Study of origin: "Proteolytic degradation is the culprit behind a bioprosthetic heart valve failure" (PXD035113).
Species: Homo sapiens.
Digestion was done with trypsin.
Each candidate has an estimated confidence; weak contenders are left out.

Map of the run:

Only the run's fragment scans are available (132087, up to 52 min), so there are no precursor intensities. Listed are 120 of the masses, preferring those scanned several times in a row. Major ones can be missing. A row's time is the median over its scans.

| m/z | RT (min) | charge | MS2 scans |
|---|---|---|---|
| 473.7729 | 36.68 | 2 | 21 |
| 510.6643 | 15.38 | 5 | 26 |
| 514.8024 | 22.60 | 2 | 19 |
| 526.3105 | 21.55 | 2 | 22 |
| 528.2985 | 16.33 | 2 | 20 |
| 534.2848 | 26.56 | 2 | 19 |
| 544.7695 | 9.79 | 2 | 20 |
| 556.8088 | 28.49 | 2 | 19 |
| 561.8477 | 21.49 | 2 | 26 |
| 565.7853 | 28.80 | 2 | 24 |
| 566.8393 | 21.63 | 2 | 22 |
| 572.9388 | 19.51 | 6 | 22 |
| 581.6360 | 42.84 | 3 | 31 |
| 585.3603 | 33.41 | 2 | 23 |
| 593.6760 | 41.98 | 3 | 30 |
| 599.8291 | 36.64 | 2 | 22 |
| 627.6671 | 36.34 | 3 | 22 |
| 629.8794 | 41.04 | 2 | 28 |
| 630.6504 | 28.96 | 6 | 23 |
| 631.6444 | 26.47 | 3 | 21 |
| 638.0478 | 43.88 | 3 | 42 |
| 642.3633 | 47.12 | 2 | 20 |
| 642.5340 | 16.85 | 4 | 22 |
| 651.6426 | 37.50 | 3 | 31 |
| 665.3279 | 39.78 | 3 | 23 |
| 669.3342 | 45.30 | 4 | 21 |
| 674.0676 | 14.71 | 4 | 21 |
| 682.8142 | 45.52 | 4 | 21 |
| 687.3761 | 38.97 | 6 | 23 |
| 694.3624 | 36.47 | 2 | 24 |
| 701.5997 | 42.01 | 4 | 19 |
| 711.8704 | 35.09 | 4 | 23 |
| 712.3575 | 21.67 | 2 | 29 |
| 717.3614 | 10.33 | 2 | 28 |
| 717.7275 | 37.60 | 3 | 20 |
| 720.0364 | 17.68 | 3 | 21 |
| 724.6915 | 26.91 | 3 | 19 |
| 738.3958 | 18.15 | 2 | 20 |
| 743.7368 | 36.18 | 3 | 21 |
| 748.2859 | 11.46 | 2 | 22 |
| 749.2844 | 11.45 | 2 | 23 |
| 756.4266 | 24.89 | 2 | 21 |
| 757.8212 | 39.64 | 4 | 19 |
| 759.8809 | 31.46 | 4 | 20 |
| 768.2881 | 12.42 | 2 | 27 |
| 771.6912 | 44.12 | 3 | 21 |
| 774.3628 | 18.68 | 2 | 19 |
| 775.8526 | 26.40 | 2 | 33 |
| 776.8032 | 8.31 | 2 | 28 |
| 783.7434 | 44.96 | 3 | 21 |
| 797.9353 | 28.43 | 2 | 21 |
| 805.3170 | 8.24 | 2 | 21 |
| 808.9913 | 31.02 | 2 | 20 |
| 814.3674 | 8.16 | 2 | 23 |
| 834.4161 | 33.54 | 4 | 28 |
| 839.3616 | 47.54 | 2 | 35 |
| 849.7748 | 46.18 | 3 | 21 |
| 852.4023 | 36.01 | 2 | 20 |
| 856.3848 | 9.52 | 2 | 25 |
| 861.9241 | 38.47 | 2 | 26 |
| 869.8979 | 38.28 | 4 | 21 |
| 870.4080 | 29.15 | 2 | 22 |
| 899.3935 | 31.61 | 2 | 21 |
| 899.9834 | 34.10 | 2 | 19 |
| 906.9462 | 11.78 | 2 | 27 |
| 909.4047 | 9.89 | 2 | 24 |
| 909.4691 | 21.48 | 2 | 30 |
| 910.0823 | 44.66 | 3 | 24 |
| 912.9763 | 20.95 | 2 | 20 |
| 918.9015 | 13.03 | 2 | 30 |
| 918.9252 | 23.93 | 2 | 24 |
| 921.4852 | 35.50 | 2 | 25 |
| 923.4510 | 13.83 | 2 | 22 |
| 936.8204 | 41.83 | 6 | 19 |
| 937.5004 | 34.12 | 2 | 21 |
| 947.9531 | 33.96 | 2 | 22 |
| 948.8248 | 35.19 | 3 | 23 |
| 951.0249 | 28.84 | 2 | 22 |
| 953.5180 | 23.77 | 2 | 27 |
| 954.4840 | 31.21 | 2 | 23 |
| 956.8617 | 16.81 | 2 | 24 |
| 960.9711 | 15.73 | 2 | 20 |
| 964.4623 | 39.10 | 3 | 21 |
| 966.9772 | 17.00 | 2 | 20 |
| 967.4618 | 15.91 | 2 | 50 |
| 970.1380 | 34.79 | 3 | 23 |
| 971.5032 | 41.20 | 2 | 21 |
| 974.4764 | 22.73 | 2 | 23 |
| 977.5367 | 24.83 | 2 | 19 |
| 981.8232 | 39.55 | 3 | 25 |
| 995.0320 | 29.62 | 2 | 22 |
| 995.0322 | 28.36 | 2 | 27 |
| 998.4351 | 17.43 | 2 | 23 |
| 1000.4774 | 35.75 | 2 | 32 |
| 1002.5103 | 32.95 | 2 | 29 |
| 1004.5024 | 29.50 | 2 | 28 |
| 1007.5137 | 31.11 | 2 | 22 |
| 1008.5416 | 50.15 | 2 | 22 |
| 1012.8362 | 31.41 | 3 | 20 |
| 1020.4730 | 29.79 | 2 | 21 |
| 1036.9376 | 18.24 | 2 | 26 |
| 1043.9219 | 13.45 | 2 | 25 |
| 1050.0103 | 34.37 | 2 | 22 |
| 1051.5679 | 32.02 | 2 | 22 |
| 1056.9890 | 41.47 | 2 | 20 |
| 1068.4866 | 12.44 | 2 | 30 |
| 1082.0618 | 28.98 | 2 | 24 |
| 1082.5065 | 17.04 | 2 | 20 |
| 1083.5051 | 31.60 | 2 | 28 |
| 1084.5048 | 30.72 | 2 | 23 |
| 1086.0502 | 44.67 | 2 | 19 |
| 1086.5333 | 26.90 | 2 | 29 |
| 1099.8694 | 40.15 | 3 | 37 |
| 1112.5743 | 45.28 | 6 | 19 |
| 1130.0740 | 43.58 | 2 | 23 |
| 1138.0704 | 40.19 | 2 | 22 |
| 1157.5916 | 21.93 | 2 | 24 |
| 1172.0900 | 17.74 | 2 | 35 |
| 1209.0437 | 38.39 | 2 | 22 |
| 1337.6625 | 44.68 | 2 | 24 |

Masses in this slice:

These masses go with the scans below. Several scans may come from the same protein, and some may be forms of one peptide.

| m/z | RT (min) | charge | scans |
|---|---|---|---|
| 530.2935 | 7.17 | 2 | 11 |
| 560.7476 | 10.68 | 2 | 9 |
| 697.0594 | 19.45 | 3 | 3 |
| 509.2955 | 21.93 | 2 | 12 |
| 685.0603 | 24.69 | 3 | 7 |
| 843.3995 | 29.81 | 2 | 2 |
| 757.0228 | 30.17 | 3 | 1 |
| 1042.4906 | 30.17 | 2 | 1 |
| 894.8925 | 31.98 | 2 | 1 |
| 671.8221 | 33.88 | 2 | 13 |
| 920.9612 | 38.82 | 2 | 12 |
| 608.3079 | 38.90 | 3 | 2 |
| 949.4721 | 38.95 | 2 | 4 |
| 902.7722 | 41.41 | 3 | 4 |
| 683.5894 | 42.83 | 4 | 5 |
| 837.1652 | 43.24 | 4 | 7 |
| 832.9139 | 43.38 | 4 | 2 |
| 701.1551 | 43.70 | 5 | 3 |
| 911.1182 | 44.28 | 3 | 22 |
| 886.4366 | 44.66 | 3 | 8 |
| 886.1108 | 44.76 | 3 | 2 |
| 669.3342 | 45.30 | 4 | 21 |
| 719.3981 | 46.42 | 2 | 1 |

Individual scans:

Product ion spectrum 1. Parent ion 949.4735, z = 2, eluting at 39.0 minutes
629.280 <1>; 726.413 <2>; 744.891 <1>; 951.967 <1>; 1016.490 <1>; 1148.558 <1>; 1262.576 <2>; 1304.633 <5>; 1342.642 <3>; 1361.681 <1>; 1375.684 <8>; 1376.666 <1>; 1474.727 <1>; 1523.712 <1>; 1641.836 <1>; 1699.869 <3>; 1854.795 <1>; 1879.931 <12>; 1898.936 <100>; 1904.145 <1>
Likeliest peptide: [+57.0215]-EQLKAVMDDFAAFVEK
Posterior probability: 25%
Close rivals: EQLK[+57.0215]AVMDDFAAFVEK (confidence 10%); E[+57.0215]QLKAVMDDFAAFVEK (confidence 5%)
The peaks do not settle the modification site.
Source protein: Albumin (ALB, P02768), if the peptide is right
Peaks accounted for, assuming the first:
1342.642 → y12
726.413 → b6
1376.666 → b12
1523.712 → b13

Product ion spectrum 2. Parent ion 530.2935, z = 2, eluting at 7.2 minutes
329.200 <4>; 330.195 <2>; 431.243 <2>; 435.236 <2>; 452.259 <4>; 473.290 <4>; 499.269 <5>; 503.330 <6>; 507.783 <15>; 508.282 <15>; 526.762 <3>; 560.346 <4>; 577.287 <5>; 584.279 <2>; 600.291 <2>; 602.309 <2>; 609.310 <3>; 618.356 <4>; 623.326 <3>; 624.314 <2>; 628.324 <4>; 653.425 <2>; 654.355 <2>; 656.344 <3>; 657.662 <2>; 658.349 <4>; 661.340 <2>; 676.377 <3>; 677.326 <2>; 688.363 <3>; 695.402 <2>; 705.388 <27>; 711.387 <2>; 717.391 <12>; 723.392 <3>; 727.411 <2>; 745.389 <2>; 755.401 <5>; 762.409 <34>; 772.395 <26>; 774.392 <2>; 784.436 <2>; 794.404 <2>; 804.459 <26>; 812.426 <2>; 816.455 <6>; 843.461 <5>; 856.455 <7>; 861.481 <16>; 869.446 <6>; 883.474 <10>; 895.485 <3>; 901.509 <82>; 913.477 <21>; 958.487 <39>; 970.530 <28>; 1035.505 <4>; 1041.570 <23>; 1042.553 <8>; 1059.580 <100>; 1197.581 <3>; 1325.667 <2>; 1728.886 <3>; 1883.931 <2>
Likeliest peptide: [+57.0215]-TPVSDRVTK
Posterior probability: 65%
Close rivals: nothing close
Source protein: Albumin (ALB, P02768), if the peptide is right
Peaks accounted for:
503.330 → y4
618.356 → y5
705.388 → y6
804.459 → y7
901.509 → y8
812.426 → b7
913.477 → b8
688.363 → y6-NH3
784.436 → a7
1059.580 → prec
654.355 → PVSDRV internal

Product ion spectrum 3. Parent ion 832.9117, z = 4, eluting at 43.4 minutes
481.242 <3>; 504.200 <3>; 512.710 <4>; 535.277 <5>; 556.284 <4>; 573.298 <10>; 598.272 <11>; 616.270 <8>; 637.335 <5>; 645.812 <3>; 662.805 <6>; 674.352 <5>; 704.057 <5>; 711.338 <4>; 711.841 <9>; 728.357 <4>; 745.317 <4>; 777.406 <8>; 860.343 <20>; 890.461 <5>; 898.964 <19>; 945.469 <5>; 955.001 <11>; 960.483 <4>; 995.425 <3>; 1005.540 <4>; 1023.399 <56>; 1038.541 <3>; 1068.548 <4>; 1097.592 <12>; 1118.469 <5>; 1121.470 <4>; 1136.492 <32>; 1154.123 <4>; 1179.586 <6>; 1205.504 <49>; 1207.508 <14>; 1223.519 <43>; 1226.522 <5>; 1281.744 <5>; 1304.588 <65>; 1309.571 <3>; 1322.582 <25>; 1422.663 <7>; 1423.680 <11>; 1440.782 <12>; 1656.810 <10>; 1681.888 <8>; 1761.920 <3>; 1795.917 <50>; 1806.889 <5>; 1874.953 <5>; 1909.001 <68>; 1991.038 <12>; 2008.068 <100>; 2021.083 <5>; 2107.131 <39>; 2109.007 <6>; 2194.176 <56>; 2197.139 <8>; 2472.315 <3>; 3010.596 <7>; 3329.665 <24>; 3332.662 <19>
Likeliest peptide: unidentified

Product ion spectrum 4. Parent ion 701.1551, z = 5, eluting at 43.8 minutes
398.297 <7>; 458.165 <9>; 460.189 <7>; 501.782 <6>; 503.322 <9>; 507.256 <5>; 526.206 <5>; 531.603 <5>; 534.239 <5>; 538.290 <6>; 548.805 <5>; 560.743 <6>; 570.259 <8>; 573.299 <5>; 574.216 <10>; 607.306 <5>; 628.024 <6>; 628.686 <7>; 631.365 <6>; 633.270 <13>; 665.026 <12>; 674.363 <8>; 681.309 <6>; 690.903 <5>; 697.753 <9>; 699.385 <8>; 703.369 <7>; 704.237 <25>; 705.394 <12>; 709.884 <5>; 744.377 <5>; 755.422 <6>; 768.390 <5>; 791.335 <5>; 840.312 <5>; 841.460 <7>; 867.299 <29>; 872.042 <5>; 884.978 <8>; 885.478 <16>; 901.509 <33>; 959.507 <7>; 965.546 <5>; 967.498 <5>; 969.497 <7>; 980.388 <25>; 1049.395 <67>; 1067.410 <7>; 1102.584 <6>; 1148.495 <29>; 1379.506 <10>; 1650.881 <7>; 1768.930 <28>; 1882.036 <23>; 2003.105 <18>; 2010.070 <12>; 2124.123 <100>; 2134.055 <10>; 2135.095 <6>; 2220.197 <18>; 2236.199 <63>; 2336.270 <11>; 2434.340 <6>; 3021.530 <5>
Likeliest peptide: MPC[+57.0215]AEDYLSVVLNQLC[+57.0215]VLHEKTPVSDRVTK
Posterior probability: 90%
Close rivals: nothing close
Source protein: Albumin (ALB, P02768)
Peaks accounted for:
503.322 → y4
705.394 → y6
901.509 → y8
501.782 → y9(2+)
755.422 → y13(2+)
1768.930 → y15
884.978 → y15(2+)
1882.036 → y16
628.024 → y16(3+)
2010.070 → y17
2124.123 → y18
2336.270 → y20
841.460 → y22(3+)
704.237 → b6
867.299 → b7
980.388 → b8
1067.410 → b9
2220.197 → y19-NH3
1049.395 → b9-H2O
1148.495 → b10-H2O
697.753 → prec-NH3(5+)
885.478 → y15(2+) 13C

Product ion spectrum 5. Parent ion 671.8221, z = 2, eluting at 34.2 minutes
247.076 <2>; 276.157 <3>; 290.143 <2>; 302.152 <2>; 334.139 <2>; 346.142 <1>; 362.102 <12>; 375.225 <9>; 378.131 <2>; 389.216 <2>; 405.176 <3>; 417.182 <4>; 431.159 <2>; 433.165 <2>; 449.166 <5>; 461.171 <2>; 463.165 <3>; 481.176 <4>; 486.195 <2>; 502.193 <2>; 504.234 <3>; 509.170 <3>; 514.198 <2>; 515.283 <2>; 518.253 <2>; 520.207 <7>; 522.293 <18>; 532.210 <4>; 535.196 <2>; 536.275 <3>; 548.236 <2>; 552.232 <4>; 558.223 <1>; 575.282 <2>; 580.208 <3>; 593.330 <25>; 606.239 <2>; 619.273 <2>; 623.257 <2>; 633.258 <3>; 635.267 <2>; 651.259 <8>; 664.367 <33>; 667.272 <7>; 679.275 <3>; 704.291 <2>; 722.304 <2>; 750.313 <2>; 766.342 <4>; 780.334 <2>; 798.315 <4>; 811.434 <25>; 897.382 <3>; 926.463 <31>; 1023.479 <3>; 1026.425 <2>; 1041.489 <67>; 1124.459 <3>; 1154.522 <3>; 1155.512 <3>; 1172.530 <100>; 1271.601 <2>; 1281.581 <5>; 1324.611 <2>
Likeliest peptide: AVMDDFAAFVEK
Posterior probability: 99%
Close rivals: nothing close
Source protein: Albumin (ALB, P02768)
Peaks accounted for:
276.157 → y2
375.225 → y3
522.293 → y4
593.330 → y5
664.367 → y6
811.434 → y7
926.463 → y8
1041.489 → y9
1172.530 → y10
1271.601 → y11
302.152 → b3
417.182 → b4
532.210 → b5
679.275 → b6
750.313 → b7
1023.479 → y9-H2O
1154.522 → y10-H2O
1155.512 → y10-NH3
514.198 → b5-H2O
247.076 → MD internal
334.139 → DFA internal
346.142 → VMD internal
362.102 → MDD internal
378.131 → DDF internal
389.216 → AAFV internal
405.176 → DFAA internal
449.166 → DDFA internal
461.171 → VMDD internal
509.170 → MDDF internal

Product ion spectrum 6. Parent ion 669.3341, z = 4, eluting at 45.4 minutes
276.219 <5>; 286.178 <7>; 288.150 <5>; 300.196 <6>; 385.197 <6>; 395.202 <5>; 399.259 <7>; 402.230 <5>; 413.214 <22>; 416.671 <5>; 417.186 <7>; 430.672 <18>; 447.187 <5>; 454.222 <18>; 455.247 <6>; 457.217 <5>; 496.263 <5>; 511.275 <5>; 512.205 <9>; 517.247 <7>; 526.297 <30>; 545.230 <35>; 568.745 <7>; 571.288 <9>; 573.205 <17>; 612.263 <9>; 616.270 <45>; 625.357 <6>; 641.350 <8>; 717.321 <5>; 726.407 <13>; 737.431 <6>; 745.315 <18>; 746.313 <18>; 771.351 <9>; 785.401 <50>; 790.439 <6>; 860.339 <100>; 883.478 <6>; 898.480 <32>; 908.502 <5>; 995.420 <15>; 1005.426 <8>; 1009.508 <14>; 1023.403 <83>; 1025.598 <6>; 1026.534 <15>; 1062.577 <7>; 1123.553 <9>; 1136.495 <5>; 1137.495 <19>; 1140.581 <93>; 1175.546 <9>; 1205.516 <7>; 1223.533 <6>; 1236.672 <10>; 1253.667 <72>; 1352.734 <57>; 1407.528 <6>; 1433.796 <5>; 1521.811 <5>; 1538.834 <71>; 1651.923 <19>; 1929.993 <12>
Likeliest peptide: RMPC[+57.0215]AEDYLSVVLNQLC[+57.0215]VLHEK
Posterior probability: 99%
Close rivals: nothing close
Source protein: Albumin (ALB, P02768)
Peaks accounted for:
413.214 → y3
526.297 → y4
625.357 → y5
785.401 → y6
898.480 → y7
1026.534 → y8
1140.581 → y9
1253.667 → y10
1352.734 → y11
726.407 → y12(2+)
1538.834 → y13
1651.923 → y14
1929.993 → y16
288.150 → b2
385.197 → b3
545.230 → b4
616.270 → b5
745.315 → b6
860.339 → b7
430.672 → b7(2+)
1023.403 → b8
512.205 → b8(2+)
1136.495 → b9
568.745 → b9(2+)
1223.533 → b10
612.263 → b10(2+)
395.202 → y3-H2O
1009.508 → y8-NH3
1123.553 → y9-NH3
1433.796 → y12-H2O
1521.811 → y13-NH3
1205.516 → b10-H2O
717.321 → a6
286.178 → SVV internal
399.259 → LSVV internal

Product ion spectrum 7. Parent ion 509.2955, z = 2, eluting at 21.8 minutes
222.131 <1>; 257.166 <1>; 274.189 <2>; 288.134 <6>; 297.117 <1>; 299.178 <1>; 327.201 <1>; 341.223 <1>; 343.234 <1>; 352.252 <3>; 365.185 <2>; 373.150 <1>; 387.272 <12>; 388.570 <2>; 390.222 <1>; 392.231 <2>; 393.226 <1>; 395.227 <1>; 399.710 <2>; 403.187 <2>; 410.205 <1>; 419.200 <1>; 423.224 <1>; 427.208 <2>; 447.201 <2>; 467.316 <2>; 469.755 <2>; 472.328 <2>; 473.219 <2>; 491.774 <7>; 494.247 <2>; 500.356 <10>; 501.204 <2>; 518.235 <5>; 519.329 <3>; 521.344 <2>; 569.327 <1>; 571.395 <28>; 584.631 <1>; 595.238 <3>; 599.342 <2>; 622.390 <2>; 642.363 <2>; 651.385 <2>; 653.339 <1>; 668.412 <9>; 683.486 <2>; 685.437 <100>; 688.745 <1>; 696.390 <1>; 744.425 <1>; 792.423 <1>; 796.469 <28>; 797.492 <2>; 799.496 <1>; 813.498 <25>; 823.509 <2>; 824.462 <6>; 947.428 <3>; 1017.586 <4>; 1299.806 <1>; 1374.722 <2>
Likeliest peptide: [+57.0215]-FQNALLVR
Posterior probability: 45%
Close rivals: [+57.0215]-FQNALIVR (confidence 45%)
Mass alone cannot separate the I and L versions.
Source protein: Albumin (ALB, P02768)
Peaks accounted for, assuming the first:
274.189 → y2
387.272 → y3
500.356 → y4
571.395 → y5
685.437 → y6
813.498 → y7
447.201 → b3
518.235 → b4
668.412 → y6-NH3
796.469 → y7-NH3
501.204 → b4-NH3
419.200 → a3
1017.586 → prec

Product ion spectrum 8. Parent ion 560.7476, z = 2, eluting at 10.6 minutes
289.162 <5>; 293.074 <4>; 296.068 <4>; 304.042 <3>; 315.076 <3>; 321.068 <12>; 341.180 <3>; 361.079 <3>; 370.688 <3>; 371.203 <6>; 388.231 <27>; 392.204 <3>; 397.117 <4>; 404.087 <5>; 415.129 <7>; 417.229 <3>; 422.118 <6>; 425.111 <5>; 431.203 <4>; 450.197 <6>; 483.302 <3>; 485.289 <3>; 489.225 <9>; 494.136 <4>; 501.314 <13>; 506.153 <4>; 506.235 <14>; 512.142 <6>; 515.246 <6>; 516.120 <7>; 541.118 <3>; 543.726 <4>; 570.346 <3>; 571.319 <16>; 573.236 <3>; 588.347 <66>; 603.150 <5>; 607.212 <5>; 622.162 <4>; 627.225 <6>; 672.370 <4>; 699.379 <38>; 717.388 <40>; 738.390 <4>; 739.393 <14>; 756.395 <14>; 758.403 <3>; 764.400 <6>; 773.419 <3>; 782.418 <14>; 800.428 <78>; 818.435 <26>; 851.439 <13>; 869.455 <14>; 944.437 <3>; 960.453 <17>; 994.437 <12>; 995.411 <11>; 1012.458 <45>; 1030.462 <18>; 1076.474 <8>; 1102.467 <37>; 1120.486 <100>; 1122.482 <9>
Likeliest peptide: C[+57.0215]C[+57.0215]TE[-18.0106]SLVNR
Posterior probability: 65%
Close rivals: C[+57.0215]C[+57.0215]T[-18.0106]ESLVNR (confidence 25%)
The peaks do not settle the modification site.
Source protein: Albumin (ALB, P02768)
Peaks accounted for, assuming the first:
289.162 → y2
388.231 → y3
501.314 → y4
588.347 → y5
699.379 → y6
800.428 → y7
960.453 → y8
321.068 → b2
422.118 → b3
371.203 → y3-NH3
483.302 → y4-H2O
571.319 → y5-NH3
782.418 → y7-H2O
392.204 → y7-NH3(2+)
293.074 → a2
1120.486 → prec

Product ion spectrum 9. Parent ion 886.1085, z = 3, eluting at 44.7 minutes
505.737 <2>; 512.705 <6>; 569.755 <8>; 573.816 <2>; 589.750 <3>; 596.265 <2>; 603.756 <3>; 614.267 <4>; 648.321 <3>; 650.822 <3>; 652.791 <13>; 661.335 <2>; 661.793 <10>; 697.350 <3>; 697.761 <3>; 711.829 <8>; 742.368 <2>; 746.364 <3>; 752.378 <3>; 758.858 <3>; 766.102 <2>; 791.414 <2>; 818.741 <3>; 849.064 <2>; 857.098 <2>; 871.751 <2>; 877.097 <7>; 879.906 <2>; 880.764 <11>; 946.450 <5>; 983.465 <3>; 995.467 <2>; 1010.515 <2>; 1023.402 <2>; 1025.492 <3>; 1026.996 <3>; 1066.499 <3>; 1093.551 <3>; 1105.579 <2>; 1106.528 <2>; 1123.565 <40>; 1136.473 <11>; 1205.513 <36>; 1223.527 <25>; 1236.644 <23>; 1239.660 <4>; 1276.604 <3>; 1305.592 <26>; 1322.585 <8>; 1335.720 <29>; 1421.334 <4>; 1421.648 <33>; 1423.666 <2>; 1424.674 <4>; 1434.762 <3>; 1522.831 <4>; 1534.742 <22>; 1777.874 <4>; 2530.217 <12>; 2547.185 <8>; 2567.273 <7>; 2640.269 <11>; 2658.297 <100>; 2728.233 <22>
Likeliest peptide: no peptide assigned

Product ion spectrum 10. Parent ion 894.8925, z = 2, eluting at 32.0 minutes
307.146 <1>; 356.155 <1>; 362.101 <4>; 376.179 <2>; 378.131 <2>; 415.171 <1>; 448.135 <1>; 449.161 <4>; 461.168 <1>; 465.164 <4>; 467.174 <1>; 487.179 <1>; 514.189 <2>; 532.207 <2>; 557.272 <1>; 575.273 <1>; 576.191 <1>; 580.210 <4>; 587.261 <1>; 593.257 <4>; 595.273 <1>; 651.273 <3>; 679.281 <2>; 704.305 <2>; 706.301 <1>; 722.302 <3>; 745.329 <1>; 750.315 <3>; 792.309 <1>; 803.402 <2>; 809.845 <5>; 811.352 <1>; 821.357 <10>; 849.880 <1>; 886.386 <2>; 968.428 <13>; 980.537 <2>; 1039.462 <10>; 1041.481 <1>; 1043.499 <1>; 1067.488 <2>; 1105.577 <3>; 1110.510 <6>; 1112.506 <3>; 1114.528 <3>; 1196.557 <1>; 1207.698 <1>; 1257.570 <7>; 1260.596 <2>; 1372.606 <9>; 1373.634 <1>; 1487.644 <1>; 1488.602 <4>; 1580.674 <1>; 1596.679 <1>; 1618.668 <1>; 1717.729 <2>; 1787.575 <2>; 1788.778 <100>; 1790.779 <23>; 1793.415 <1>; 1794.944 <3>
Likeliest peptide: AVM[+15.9949]D[-18.0106]DFAAFVEKC[+57.0215]C[+57.0215]K
Posterior probability: 30%
Close rivals: AVM[+15.9949]DD[-18.0106]FAAFVEKC[+57.0215]C[+57.0215]K (confidence 10%)
The peaks do not settle the modification site.
Source protein: Albumin (ALB, P02768), if the peptide is right
Peaks accounted for, assuming the first:
307.146 → y2
467.174 → y3
595.273 → y4
1041.481 → y8
1112.506 → y9
1618.668 → y13
809.845 → y13(2+)
1717.729 → y14
415.171 → b4
449.161 → y3-H2O
706.301 → y5-H2O
886.386 → prec-NH3(2+)
1788.778 → prec

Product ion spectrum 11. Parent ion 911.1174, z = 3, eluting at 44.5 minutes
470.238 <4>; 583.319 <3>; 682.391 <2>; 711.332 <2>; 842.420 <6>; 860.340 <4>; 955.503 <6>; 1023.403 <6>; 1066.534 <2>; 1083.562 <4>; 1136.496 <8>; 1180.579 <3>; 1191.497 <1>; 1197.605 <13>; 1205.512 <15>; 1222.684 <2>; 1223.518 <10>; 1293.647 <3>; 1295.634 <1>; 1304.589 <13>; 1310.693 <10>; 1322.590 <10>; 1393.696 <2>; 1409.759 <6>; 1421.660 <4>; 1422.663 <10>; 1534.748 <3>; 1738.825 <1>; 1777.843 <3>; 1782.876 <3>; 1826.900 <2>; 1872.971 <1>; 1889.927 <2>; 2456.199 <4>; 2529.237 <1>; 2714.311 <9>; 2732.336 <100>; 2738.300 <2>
Against scan 6, the neutral mass is about 57.02 Da heavier. Recurring here: that scan's b7, b8, b9 and b10. Shifted by that mass: scan 6's y3 to 470.238, y4 to 583.319, y5 to 682.391, y6 to 842.420, y7 to 955.503.
Likeliest peptide: RMPC[+57.0215]AEDYLSVVLNQLC[+57.0215]VLH[+57.0215]EK
Posterior probability: 60%
Close rivals: RMPC[+57.0215]AEDYLSVVLNQLC[+57.0215]VLHE[+57.0215]K (confidence 25%)
The peaks do not settle the modification site.
Source protein: Albumin (ALB, P02768)
Peaks accounted for, assuming the first:
470.238 → y3
583.319 → y4
682.391 → y5
842.420 → y6
955.503 → y7
1083.562 → y8
1197.605 → y9
1310.693 → y10
1409.759 → y11
860.340 → b7
1023.403 → b8
1136.496 → b9
1223.518 → b10
1322.590 → b11
1421.660 → b12
711.332 → b12(2+)
1534.748 → b13
1889.927 → b16
2456.199 → b20
1066.534 → y8-NH3
1180.579 → y9-NH3
1205.512 → b10-H2O
1304.589 → b11-H2O

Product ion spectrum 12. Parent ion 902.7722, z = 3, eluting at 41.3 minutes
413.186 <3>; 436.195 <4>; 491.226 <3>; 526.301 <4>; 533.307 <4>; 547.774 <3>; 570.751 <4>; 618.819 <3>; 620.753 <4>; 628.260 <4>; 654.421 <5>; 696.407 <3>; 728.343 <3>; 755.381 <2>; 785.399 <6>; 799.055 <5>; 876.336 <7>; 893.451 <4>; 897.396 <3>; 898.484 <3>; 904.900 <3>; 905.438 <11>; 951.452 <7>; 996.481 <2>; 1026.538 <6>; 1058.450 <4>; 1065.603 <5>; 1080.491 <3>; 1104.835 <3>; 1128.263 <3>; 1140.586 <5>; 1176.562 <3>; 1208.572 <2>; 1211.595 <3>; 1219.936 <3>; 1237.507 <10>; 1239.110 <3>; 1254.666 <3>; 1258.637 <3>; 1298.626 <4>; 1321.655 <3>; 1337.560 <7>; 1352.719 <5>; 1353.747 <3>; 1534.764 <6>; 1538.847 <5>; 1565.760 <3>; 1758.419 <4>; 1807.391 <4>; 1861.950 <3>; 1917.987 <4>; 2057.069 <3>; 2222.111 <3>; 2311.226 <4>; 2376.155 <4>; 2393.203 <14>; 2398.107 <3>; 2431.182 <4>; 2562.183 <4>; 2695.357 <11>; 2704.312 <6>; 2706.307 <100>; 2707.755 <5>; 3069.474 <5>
Likeliest peptide: RM[+31.9898]PC[+57.0215]AEDYLSVVLNQLC[+57.0215]VLHEK
Posterior probability: 35%
Close rivals: nothing close
Source protein: Albumin (ALB, P02768), if the peptide is right
Peaks accounted for:
526.301 → y4
785.399 → y6
898.484 → y7
1026.538 → y8
1140.586 → y9
1538.847 → y13
628.260 → b10(2+)
2431.182 → b20
618.819 → y10-NH3(2+)
1237.507 → b10-H2O
1337.560 → b11-NH3
2706.307 → prec

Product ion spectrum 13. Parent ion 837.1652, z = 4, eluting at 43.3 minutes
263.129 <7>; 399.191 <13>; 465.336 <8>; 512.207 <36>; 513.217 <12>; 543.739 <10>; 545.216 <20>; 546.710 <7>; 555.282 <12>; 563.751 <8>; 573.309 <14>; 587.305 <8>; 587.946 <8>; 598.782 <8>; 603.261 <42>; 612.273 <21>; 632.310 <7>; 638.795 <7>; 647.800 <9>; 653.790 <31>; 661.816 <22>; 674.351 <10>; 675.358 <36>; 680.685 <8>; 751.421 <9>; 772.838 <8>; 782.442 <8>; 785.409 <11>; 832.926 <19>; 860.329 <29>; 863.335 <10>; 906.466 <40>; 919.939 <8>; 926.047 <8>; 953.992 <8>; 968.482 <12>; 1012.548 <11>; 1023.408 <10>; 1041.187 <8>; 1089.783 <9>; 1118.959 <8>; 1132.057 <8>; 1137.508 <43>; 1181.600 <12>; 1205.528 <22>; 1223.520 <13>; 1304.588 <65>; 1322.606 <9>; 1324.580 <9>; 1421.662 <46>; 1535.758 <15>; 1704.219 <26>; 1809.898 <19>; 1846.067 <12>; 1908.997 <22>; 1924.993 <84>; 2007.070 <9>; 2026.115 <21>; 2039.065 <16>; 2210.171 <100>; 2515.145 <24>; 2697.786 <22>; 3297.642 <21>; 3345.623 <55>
Likeliest peptide: RMPC[+57.0215]AEDYLSVVLNQLC[+57.0215]VLH[+15.9949]EKTPVSDR
Posterior probability: 35%
Close rivals: nothing close
Source protein: Albumin (ALB, P02768), if the peptide is right
Peaks accounted for:
573.309 → y5
674.351 → y6
785.409 → y13(2+)
906.466 → y15(2+)
1924.993 → y16
1012.548 → y17(2+)
675.358 → y17(3+)
2210.171 → y19
860.329 → b7
1023.408 → b8
512.207 → b8(2+)
1223.520 → b10
612.273 → b10(2+)
1322.606 → b11
1421.662 → b12
555.282 → y5-H2O
953.992 → y16-H2O(2+)
2007.070 → y17-NH3
1205.528 → b10-H2O
603.261 → b10-H2O(2+)
1304.588 → b11-H2O
832.926 → prec-NH3(4+)
399.191 → PVSD internal

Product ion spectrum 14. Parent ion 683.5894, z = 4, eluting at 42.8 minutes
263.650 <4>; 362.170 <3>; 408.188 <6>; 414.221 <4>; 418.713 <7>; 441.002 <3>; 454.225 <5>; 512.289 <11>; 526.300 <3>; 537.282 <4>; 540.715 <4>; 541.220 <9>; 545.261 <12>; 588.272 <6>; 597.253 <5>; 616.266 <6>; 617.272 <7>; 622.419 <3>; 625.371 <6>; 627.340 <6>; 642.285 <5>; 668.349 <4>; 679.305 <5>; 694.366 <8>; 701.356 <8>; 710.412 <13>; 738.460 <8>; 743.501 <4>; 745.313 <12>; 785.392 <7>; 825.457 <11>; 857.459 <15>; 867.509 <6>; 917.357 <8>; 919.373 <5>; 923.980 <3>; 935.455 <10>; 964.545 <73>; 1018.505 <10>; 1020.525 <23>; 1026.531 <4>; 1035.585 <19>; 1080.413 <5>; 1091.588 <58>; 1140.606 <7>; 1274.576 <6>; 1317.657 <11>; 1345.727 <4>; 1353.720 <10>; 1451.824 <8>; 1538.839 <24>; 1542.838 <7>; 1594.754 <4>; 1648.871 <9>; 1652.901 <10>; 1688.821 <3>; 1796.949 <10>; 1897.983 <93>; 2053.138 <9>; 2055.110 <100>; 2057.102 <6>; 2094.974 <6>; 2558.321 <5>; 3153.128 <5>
Likeliest peptide: RMPC[+57.0215]AED[+57.0215]YLSVVLNQLC[+57.0215]VLHEK
Posterior probability: 40%
Close rivals: nothing close
Source protein: Albumin (ALB, P02768), if the peptide is right
Peaks accounted for:
526.300 → y4
263.650 → y4(2+)
625.371 → y5
785.392 → y6
1026.531 → y8
627.340 → y10(2+)
1451.824 → y12
1538.839 → y13
616.266 → b5
745.313 → b6
917.357 → b7
1080.413 → b8
540.715 → b8(2+)
597.253 → b9(2+)
668.349 → y11-NH3(2+)
1796.949 → y15-H2O
588.272 → a5

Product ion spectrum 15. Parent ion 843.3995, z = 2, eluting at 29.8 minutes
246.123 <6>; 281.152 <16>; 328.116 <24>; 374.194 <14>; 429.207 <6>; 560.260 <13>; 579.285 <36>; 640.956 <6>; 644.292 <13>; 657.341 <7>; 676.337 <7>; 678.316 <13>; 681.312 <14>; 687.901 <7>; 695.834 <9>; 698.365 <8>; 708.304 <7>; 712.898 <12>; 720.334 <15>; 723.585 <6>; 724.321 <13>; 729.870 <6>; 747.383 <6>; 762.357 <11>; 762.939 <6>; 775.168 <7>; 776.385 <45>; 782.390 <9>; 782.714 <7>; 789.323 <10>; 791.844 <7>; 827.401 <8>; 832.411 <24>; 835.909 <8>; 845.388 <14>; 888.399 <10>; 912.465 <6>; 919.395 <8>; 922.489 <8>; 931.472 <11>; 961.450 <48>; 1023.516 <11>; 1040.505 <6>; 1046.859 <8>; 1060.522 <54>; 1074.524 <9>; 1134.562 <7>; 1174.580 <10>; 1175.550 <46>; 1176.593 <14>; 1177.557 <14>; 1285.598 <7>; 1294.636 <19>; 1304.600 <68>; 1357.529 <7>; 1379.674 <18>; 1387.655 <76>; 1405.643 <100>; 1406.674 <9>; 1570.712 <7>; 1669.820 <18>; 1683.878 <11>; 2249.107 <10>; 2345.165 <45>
Likeliest peptide: RPC[+57.0215]FSALEVDETYV
Posterior probability: 80%
Close rivals: nothing close
Source protein: Albumin (ALB, P02768), if the peptide is right
Peaks accounted for:
281.152 → y2
832.411 → b7
961.450 → b8
1060.522 → b9
1175.550 → b10
1304.600 → b11
1405.643 → b12
644.292 → b11-NH3(2+)

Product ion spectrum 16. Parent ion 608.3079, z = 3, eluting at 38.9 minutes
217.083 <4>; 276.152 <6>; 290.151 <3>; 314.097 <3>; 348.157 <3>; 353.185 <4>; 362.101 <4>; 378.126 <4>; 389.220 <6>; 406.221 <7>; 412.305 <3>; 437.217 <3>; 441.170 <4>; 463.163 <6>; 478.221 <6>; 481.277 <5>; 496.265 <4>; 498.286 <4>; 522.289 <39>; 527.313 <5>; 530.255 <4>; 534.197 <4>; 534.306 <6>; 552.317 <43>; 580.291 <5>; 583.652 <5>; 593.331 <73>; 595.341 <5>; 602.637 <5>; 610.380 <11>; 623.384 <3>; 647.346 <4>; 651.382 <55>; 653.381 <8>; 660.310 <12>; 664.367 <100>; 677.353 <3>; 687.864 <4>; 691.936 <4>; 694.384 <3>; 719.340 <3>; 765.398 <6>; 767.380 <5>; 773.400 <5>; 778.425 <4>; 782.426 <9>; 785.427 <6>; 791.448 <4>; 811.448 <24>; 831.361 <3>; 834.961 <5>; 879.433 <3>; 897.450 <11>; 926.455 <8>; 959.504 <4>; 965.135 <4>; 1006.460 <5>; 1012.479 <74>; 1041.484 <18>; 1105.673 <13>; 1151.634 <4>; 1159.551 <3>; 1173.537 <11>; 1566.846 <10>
Against scan 5, the neutral mass is about 480.27 Da heavier. Shared peaks include scan 5's y2, y4, y5, y6, y7, y8 and y9. Moved by the same mass: that scan's b3 to 782.426 (b7 here), b4 to 897.450 (b8 here), b5 to 1012.479 (b9 here), b6 to 1159.551 (b10 here).
Likeliest peptide: [-18.0106]-EQLKAVMDDFAAFVEK
Posterior probability: 70%
Close rivals: nothing close
Source protein: Albumin (ALB, P02768), if the peptide is right
Peaks accounted for:
276.152 → y2
522.289 → y4
593.331 → y5
664.367 → y6
811.448 → y7
406.221 → y7(2+)
926.455 → y8
1041.484 → y9
353.185 → b3
481.277 → b4
552.317 → b5
651.382 → b6
782.426 → b7
897.450 → b8
1012.479 → b9
1159.551 → b10
647.346 → y6-NH3
534.306 → b5-H2O
765.398 → b7-NH3
879.433 → b8-H2O
623.384 → a6
602.637 → prec-NH3(3+)
290.151 → FAA internal
362.101 → MDD internal
389.220 → AAFV internal
437.217 → FAAF internal

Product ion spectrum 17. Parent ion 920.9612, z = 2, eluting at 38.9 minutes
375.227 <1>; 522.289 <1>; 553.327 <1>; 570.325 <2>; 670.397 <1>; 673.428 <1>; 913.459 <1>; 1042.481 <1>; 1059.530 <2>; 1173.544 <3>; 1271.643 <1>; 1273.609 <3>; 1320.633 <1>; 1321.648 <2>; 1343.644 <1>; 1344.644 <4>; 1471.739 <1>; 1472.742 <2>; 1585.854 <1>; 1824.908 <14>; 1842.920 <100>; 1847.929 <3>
Likeliest peptide: EQLKAVMDDFAAFVEK
Posterior probability: 60%
Close rivals: nothing close
Source protein: Albumin (ALB, P02768), if the peptide is right
Peaks accounted for:
375.227 → y3
522.289 → y4
570.325 → b5

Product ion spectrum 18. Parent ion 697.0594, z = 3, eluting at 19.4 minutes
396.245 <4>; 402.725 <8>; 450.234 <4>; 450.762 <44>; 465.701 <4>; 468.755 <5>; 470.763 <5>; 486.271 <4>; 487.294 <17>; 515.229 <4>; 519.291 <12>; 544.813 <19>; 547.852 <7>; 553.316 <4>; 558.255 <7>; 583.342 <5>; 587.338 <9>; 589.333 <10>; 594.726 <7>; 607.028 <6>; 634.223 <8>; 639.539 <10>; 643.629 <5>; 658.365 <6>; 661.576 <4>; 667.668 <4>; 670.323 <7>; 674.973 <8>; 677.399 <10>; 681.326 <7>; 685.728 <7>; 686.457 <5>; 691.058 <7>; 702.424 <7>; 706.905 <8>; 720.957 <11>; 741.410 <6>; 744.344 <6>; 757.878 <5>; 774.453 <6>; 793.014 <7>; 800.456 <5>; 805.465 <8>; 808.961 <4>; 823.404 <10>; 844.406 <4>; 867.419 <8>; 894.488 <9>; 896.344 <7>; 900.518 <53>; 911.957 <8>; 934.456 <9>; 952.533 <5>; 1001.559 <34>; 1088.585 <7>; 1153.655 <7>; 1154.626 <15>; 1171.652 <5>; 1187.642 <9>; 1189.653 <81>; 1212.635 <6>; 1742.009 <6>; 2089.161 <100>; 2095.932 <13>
Likeliest peptide: [+57.0215]-YTKKVPQVSTPTLVEVSR
Posterior probability: 50%
Close rivals: YTK[+57.0215]KVPQVSTPTLVEVSR (confidence 15%)
The peaks do not settle the modification site.
Source protein: Albumin (ALB, P02768), if the peptide is right
Peaks accounted for, assuming the first:
589.333 → y5
702.424 → y6
900.518 → y8
450.762 → y8(2+)
1088.585 → y10
1187.642 → y11
658.365 → y12(2+)
450.234 → b3
677.399 → b5
774.453 → b6
1001.559 → b8
544.813 → b9(2+)
1189.653 → b10
800.456 → b14(2+)
1171.652 → b10-H2O
691.058 → prec-H2O(3+)
2089.161 → prec

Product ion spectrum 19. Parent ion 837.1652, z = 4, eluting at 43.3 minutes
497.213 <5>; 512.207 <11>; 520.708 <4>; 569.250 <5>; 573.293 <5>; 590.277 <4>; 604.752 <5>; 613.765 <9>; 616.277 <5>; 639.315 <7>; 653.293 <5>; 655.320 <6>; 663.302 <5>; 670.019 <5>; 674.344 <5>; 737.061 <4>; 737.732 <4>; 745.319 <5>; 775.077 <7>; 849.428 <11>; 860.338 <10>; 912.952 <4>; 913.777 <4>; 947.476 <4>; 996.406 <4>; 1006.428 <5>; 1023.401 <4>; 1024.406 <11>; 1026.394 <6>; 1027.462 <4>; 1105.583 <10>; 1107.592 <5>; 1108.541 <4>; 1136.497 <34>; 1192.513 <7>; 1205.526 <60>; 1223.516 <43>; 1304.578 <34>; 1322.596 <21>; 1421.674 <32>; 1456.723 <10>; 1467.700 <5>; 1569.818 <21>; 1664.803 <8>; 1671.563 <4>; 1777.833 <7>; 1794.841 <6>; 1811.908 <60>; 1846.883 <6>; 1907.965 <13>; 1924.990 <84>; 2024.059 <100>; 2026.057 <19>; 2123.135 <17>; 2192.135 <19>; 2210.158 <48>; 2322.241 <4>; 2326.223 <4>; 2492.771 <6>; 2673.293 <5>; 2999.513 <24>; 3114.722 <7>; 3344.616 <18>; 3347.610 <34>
Likeliest peptide: unknown

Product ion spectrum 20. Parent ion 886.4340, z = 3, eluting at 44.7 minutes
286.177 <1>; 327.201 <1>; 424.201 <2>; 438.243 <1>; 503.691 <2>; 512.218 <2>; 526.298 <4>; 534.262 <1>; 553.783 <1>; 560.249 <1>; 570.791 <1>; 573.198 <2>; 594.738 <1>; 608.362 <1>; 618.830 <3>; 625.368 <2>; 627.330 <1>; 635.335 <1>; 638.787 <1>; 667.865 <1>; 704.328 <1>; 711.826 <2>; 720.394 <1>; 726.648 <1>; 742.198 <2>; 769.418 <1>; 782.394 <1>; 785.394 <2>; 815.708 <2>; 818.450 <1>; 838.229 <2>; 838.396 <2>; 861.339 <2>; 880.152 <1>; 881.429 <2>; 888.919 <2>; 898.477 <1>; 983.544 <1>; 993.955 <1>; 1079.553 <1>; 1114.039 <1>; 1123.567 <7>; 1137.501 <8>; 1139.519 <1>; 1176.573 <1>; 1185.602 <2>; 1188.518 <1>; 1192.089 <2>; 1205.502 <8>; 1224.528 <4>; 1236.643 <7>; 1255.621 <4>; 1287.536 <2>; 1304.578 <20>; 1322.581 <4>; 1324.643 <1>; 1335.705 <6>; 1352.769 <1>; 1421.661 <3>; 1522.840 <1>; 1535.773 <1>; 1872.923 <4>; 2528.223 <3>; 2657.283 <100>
Likeliest peptide: RMPC[+57.0215]AEDYLSVVLN[-17.0265]QLC[+57.0215]VLHEK
Posterior probability: 20%
Close rivals: RMPC[+57.0215]AEDYLSVVLNQ[-17.0265]LC[+57.0215]VLHEK (confidence 15%)
The peaks do not settle the modification site.
Source protein: Albumin (ALB, P02768), if the peptide is right
Peaks accounted for, assuming the first:
526.298 → y4
625.368 → y5
785.394 → y6
898.477 → y7
1123.567 → y9
1236.643 → y10
618.830 → y10(2+)
1335.705 → y11
1322.581 → b11
1421.661 → b12
1872.923 → b16
1176.573 → y20-H2O(2+)
503.691 → b8-NH3(2+)
1205.502 → b10-H2O
1304.578 → b11-H2O
1114.039 → b19-H2O(2+)
2657.283 → prec
286.177 → SVV internal
573.198 → PC[+57.0215]AED internal

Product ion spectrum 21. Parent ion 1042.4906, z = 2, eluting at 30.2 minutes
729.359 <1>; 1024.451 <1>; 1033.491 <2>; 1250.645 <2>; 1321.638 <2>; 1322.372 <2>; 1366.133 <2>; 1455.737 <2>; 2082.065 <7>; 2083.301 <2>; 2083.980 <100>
Likeliest peptide: ETFTFHADIC[+57.0215]TLSEKER
Posterior probability: 60%
Close rivals: nothing close
Source protein: Albumin (ALB, P02768), if the peptide is right
Peaks accounted for:
1321.638 → y11
1033.491 → prec-H2O(2+)
2083.980 → prec

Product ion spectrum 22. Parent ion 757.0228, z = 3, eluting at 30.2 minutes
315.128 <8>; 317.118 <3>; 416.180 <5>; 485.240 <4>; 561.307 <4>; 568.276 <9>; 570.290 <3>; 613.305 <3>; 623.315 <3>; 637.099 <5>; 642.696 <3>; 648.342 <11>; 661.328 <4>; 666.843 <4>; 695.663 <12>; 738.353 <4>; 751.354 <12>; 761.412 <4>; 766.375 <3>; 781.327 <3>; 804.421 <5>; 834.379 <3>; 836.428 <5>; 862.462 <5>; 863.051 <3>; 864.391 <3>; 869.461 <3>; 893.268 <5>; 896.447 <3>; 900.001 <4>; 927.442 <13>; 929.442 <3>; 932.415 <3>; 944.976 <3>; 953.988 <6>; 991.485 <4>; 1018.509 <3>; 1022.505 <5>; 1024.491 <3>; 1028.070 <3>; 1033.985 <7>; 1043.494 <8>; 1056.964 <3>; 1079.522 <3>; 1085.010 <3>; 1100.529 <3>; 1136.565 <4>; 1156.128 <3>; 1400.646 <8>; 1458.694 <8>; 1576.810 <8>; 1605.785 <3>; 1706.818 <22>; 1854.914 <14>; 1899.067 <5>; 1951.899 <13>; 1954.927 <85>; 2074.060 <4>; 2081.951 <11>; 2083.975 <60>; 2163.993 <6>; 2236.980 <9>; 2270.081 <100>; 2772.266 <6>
Likeliest peptide: NAETFTFHADIC[+57.0215]TLSEKER
Posterior probability: 99%
Close rivals: nothing close
Source protein: Albumin (ALB, P02768)
Peaks accounted for:
561.307 → y4
648.342 → y5
761.412 → y6
862.462 → y7
1022.505 → y8
661.328 → y11(2+)
1458.694 → y12
1605.785 → y13
1706.818 → y14
927.442 → y15(2+)
1954.927 → y16
2083.975 → y17
315.128 → b3
416.180 → b4
1033.985 → y17-NH3(2+)
751.354 → prec-NH3(3+)

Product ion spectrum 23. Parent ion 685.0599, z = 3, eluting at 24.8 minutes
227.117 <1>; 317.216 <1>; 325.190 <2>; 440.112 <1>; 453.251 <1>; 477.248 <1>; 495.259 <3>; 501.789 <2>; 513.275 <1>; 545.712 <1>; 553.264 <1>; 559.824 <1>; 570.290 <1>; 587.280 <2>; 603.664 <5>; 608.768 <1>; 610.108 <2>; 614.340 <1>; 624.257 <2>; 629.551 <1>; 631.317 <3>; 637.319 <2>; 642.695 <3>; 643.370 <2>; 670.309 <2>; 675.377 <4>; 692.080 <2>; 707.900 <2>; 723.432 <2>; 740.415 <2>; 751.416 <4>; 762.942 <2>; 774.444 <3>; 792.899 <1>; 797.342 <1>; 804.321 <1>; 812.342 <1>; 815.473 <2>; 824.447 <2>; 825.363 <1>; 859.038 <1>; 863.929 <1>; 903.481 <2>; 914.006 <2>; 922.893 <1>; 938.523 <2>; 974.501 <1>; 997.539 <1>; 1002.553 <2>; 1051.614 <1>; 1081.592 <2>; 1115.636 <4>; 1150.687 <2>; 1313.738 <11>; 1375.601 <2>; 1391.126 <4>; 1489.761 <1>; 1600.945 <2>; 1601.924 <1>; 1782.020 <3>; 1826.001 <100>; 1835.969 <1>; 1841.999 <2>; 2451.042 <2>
Likeliest peptide: KVPQVSTPTLVEVSRN[+0.9840]LGK
Posterior probability: 95%
Close rivals: nothing close
Source protein: Albumin (ALB, P02768)
Peaks accounted for:
317.216 → y3
675.377 → y6
774.444 → y7
903.481 → y8
1002.553 → y9
501.789 → y9(2+)
1115.636 → y10
1313.738 → y12
707.900 → y13(2+)
751.416 → y14(2+)
1826.001 → y17
938.523 → b9
1051.614 → b10
1150.687 → b11

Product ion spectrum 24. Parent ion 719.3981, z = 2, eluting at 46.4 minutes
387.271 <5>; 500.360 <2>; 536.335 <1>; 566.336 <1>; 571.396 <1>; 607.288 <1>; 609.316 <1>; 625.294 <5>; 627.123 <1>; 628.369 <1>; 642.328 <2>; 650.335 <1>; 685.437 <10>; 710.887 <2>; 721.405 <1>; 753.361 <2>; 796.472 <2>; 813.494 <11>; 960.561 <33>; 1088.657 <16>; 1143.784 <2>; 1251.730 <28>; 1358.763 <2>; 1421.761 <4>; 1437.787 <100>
Likeliest peptide: GEYKFQNALLVR
Posterior probability: 99%
Close rivals: nothing close
Source protein: Albumin (ALB, P02768)
Peaks accounted for:
387.271 → y3
500.360 → y4
571.396 → y5
685.437 → y6
813.494 → y7
960.561 → y8
1088.657 → y9
1251.730 → y10
625.294 → b5
753.361 → b6
796.472 → y7-NH3
607.288 → b5-H2O
710.887 → prec-NH3(2+)
1437.787 → prec

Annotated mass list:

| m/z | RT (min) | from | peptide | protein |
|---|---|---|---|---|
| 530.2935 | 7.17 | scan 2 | [+57.0215]-TPVSDRVTK (uncertain) | ALB, if the peptide is right |
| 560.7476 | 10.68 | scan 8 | C[+57.0215]C[+57.0215]TE[-18.0106]SLVNR (site uncertain) | ALB |
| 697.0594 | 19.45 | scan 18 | [+57.0215]-YTKKVPQVSTPTLVEVSR (only a guess) | ALB, if the peptide is right |
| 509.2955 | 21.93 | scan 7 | [+57.0215]-FQNALLVR (I or L uncertain) | ALB |
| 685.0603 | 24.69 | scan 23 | KVPQVSTPTLVEVSRN[+0.9840]LGK | ALB |
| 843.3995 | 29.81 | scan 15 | RPC[+57.0215]FSALEVDETYV (uncertain) | ALB, if the peptide is right |
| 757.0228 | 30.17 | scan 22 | NAETFTFHADIC[+57.0215]TLSEKER | ALB |
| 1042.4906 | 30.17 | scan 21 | ETFTFHADIC[+57.0215]TLSEKER (uncertain) | ALB, if the peptide is right |
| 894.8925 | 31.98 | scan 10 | AVM[+15.9949]D[-18.0106]DFAAFVEKC[+57.0215]C[+57.0215]K (only a guess) | ALB, if the peptide is right |
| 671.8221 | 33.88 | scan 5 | AVMDDFAAFVEK | ALB |
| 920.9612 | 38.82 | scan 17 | EQLKAVMDDFAAFVEK (uncertain) | ALB, if the peptide is right |
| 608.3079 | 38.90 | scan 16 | [-18.0106]-EQLKAVMDDFAAFVEK (uncertain) | ALB, if the peptide is right |
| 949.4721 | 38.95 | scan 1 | [+57.0215]-EQLKAVMDDFAAFVEK (only a guess) | ALB, if the peptide is right |
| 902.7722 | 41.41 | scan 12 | RM[+31.9898]PC[+57.0215]AEDYLSVVLNQLC[+57.0215]VLHEK (only a guess) | ALB, if the peptide is right |
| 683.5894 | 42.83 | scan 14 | RMPC[+57.0215]AED[+57.0215]YLSVVLNQLC[+57.0215]VLHEK (only a guess) | ALB, if the peptide is right |
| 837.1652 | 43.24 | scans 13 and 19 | RMPC[+57.0215]AEDYLSVVLNQLC[+57.0215]VLH[+15.9949]EKTPVSDR (only a guess) | ALB, if the peptide is right |
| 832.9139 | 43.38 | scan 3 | no label | - |
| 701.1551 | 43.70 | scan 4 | MPC[+57.0215]AEDYLSVVLNQLC[+57.0215]VLHEKTPVSDRVTK | ALB |
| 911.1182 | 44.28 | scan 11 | RMPC[+57.0215]AEDYLSVVLNQLC[+57.0215]VLH[+57.0215]EK (site uncertain) | ALB |
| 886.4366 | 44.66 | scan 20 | RMPC[+57.0215]AEDYLSVVLN[-17.0265]QLC[+57.0215]VLHEK (only a guess) | ALB, if the peptide is right |
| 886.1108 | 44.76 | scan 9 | no label | - |
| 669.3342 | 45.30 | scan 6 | RMPC[+57.0215]AEDYLSVVLNQLC[+57.0215]VLHEK | ALB |
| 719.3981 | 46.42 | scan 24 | GEYKFQNALLVR | ALB |

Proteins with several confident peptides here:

- Scans 4, 5, 6, 7, 8, 11, 22, 23 and 24: 8 peptides of Albumin (ALB, P02768). These scans cover residues 423-434, 438-456, 469-508, 527-545 and 570-581 of its 609 residues. Scans 1, 2, 10, 12, 13, 14, 15, 16, 17, 18, 20 and 21 may belong here too.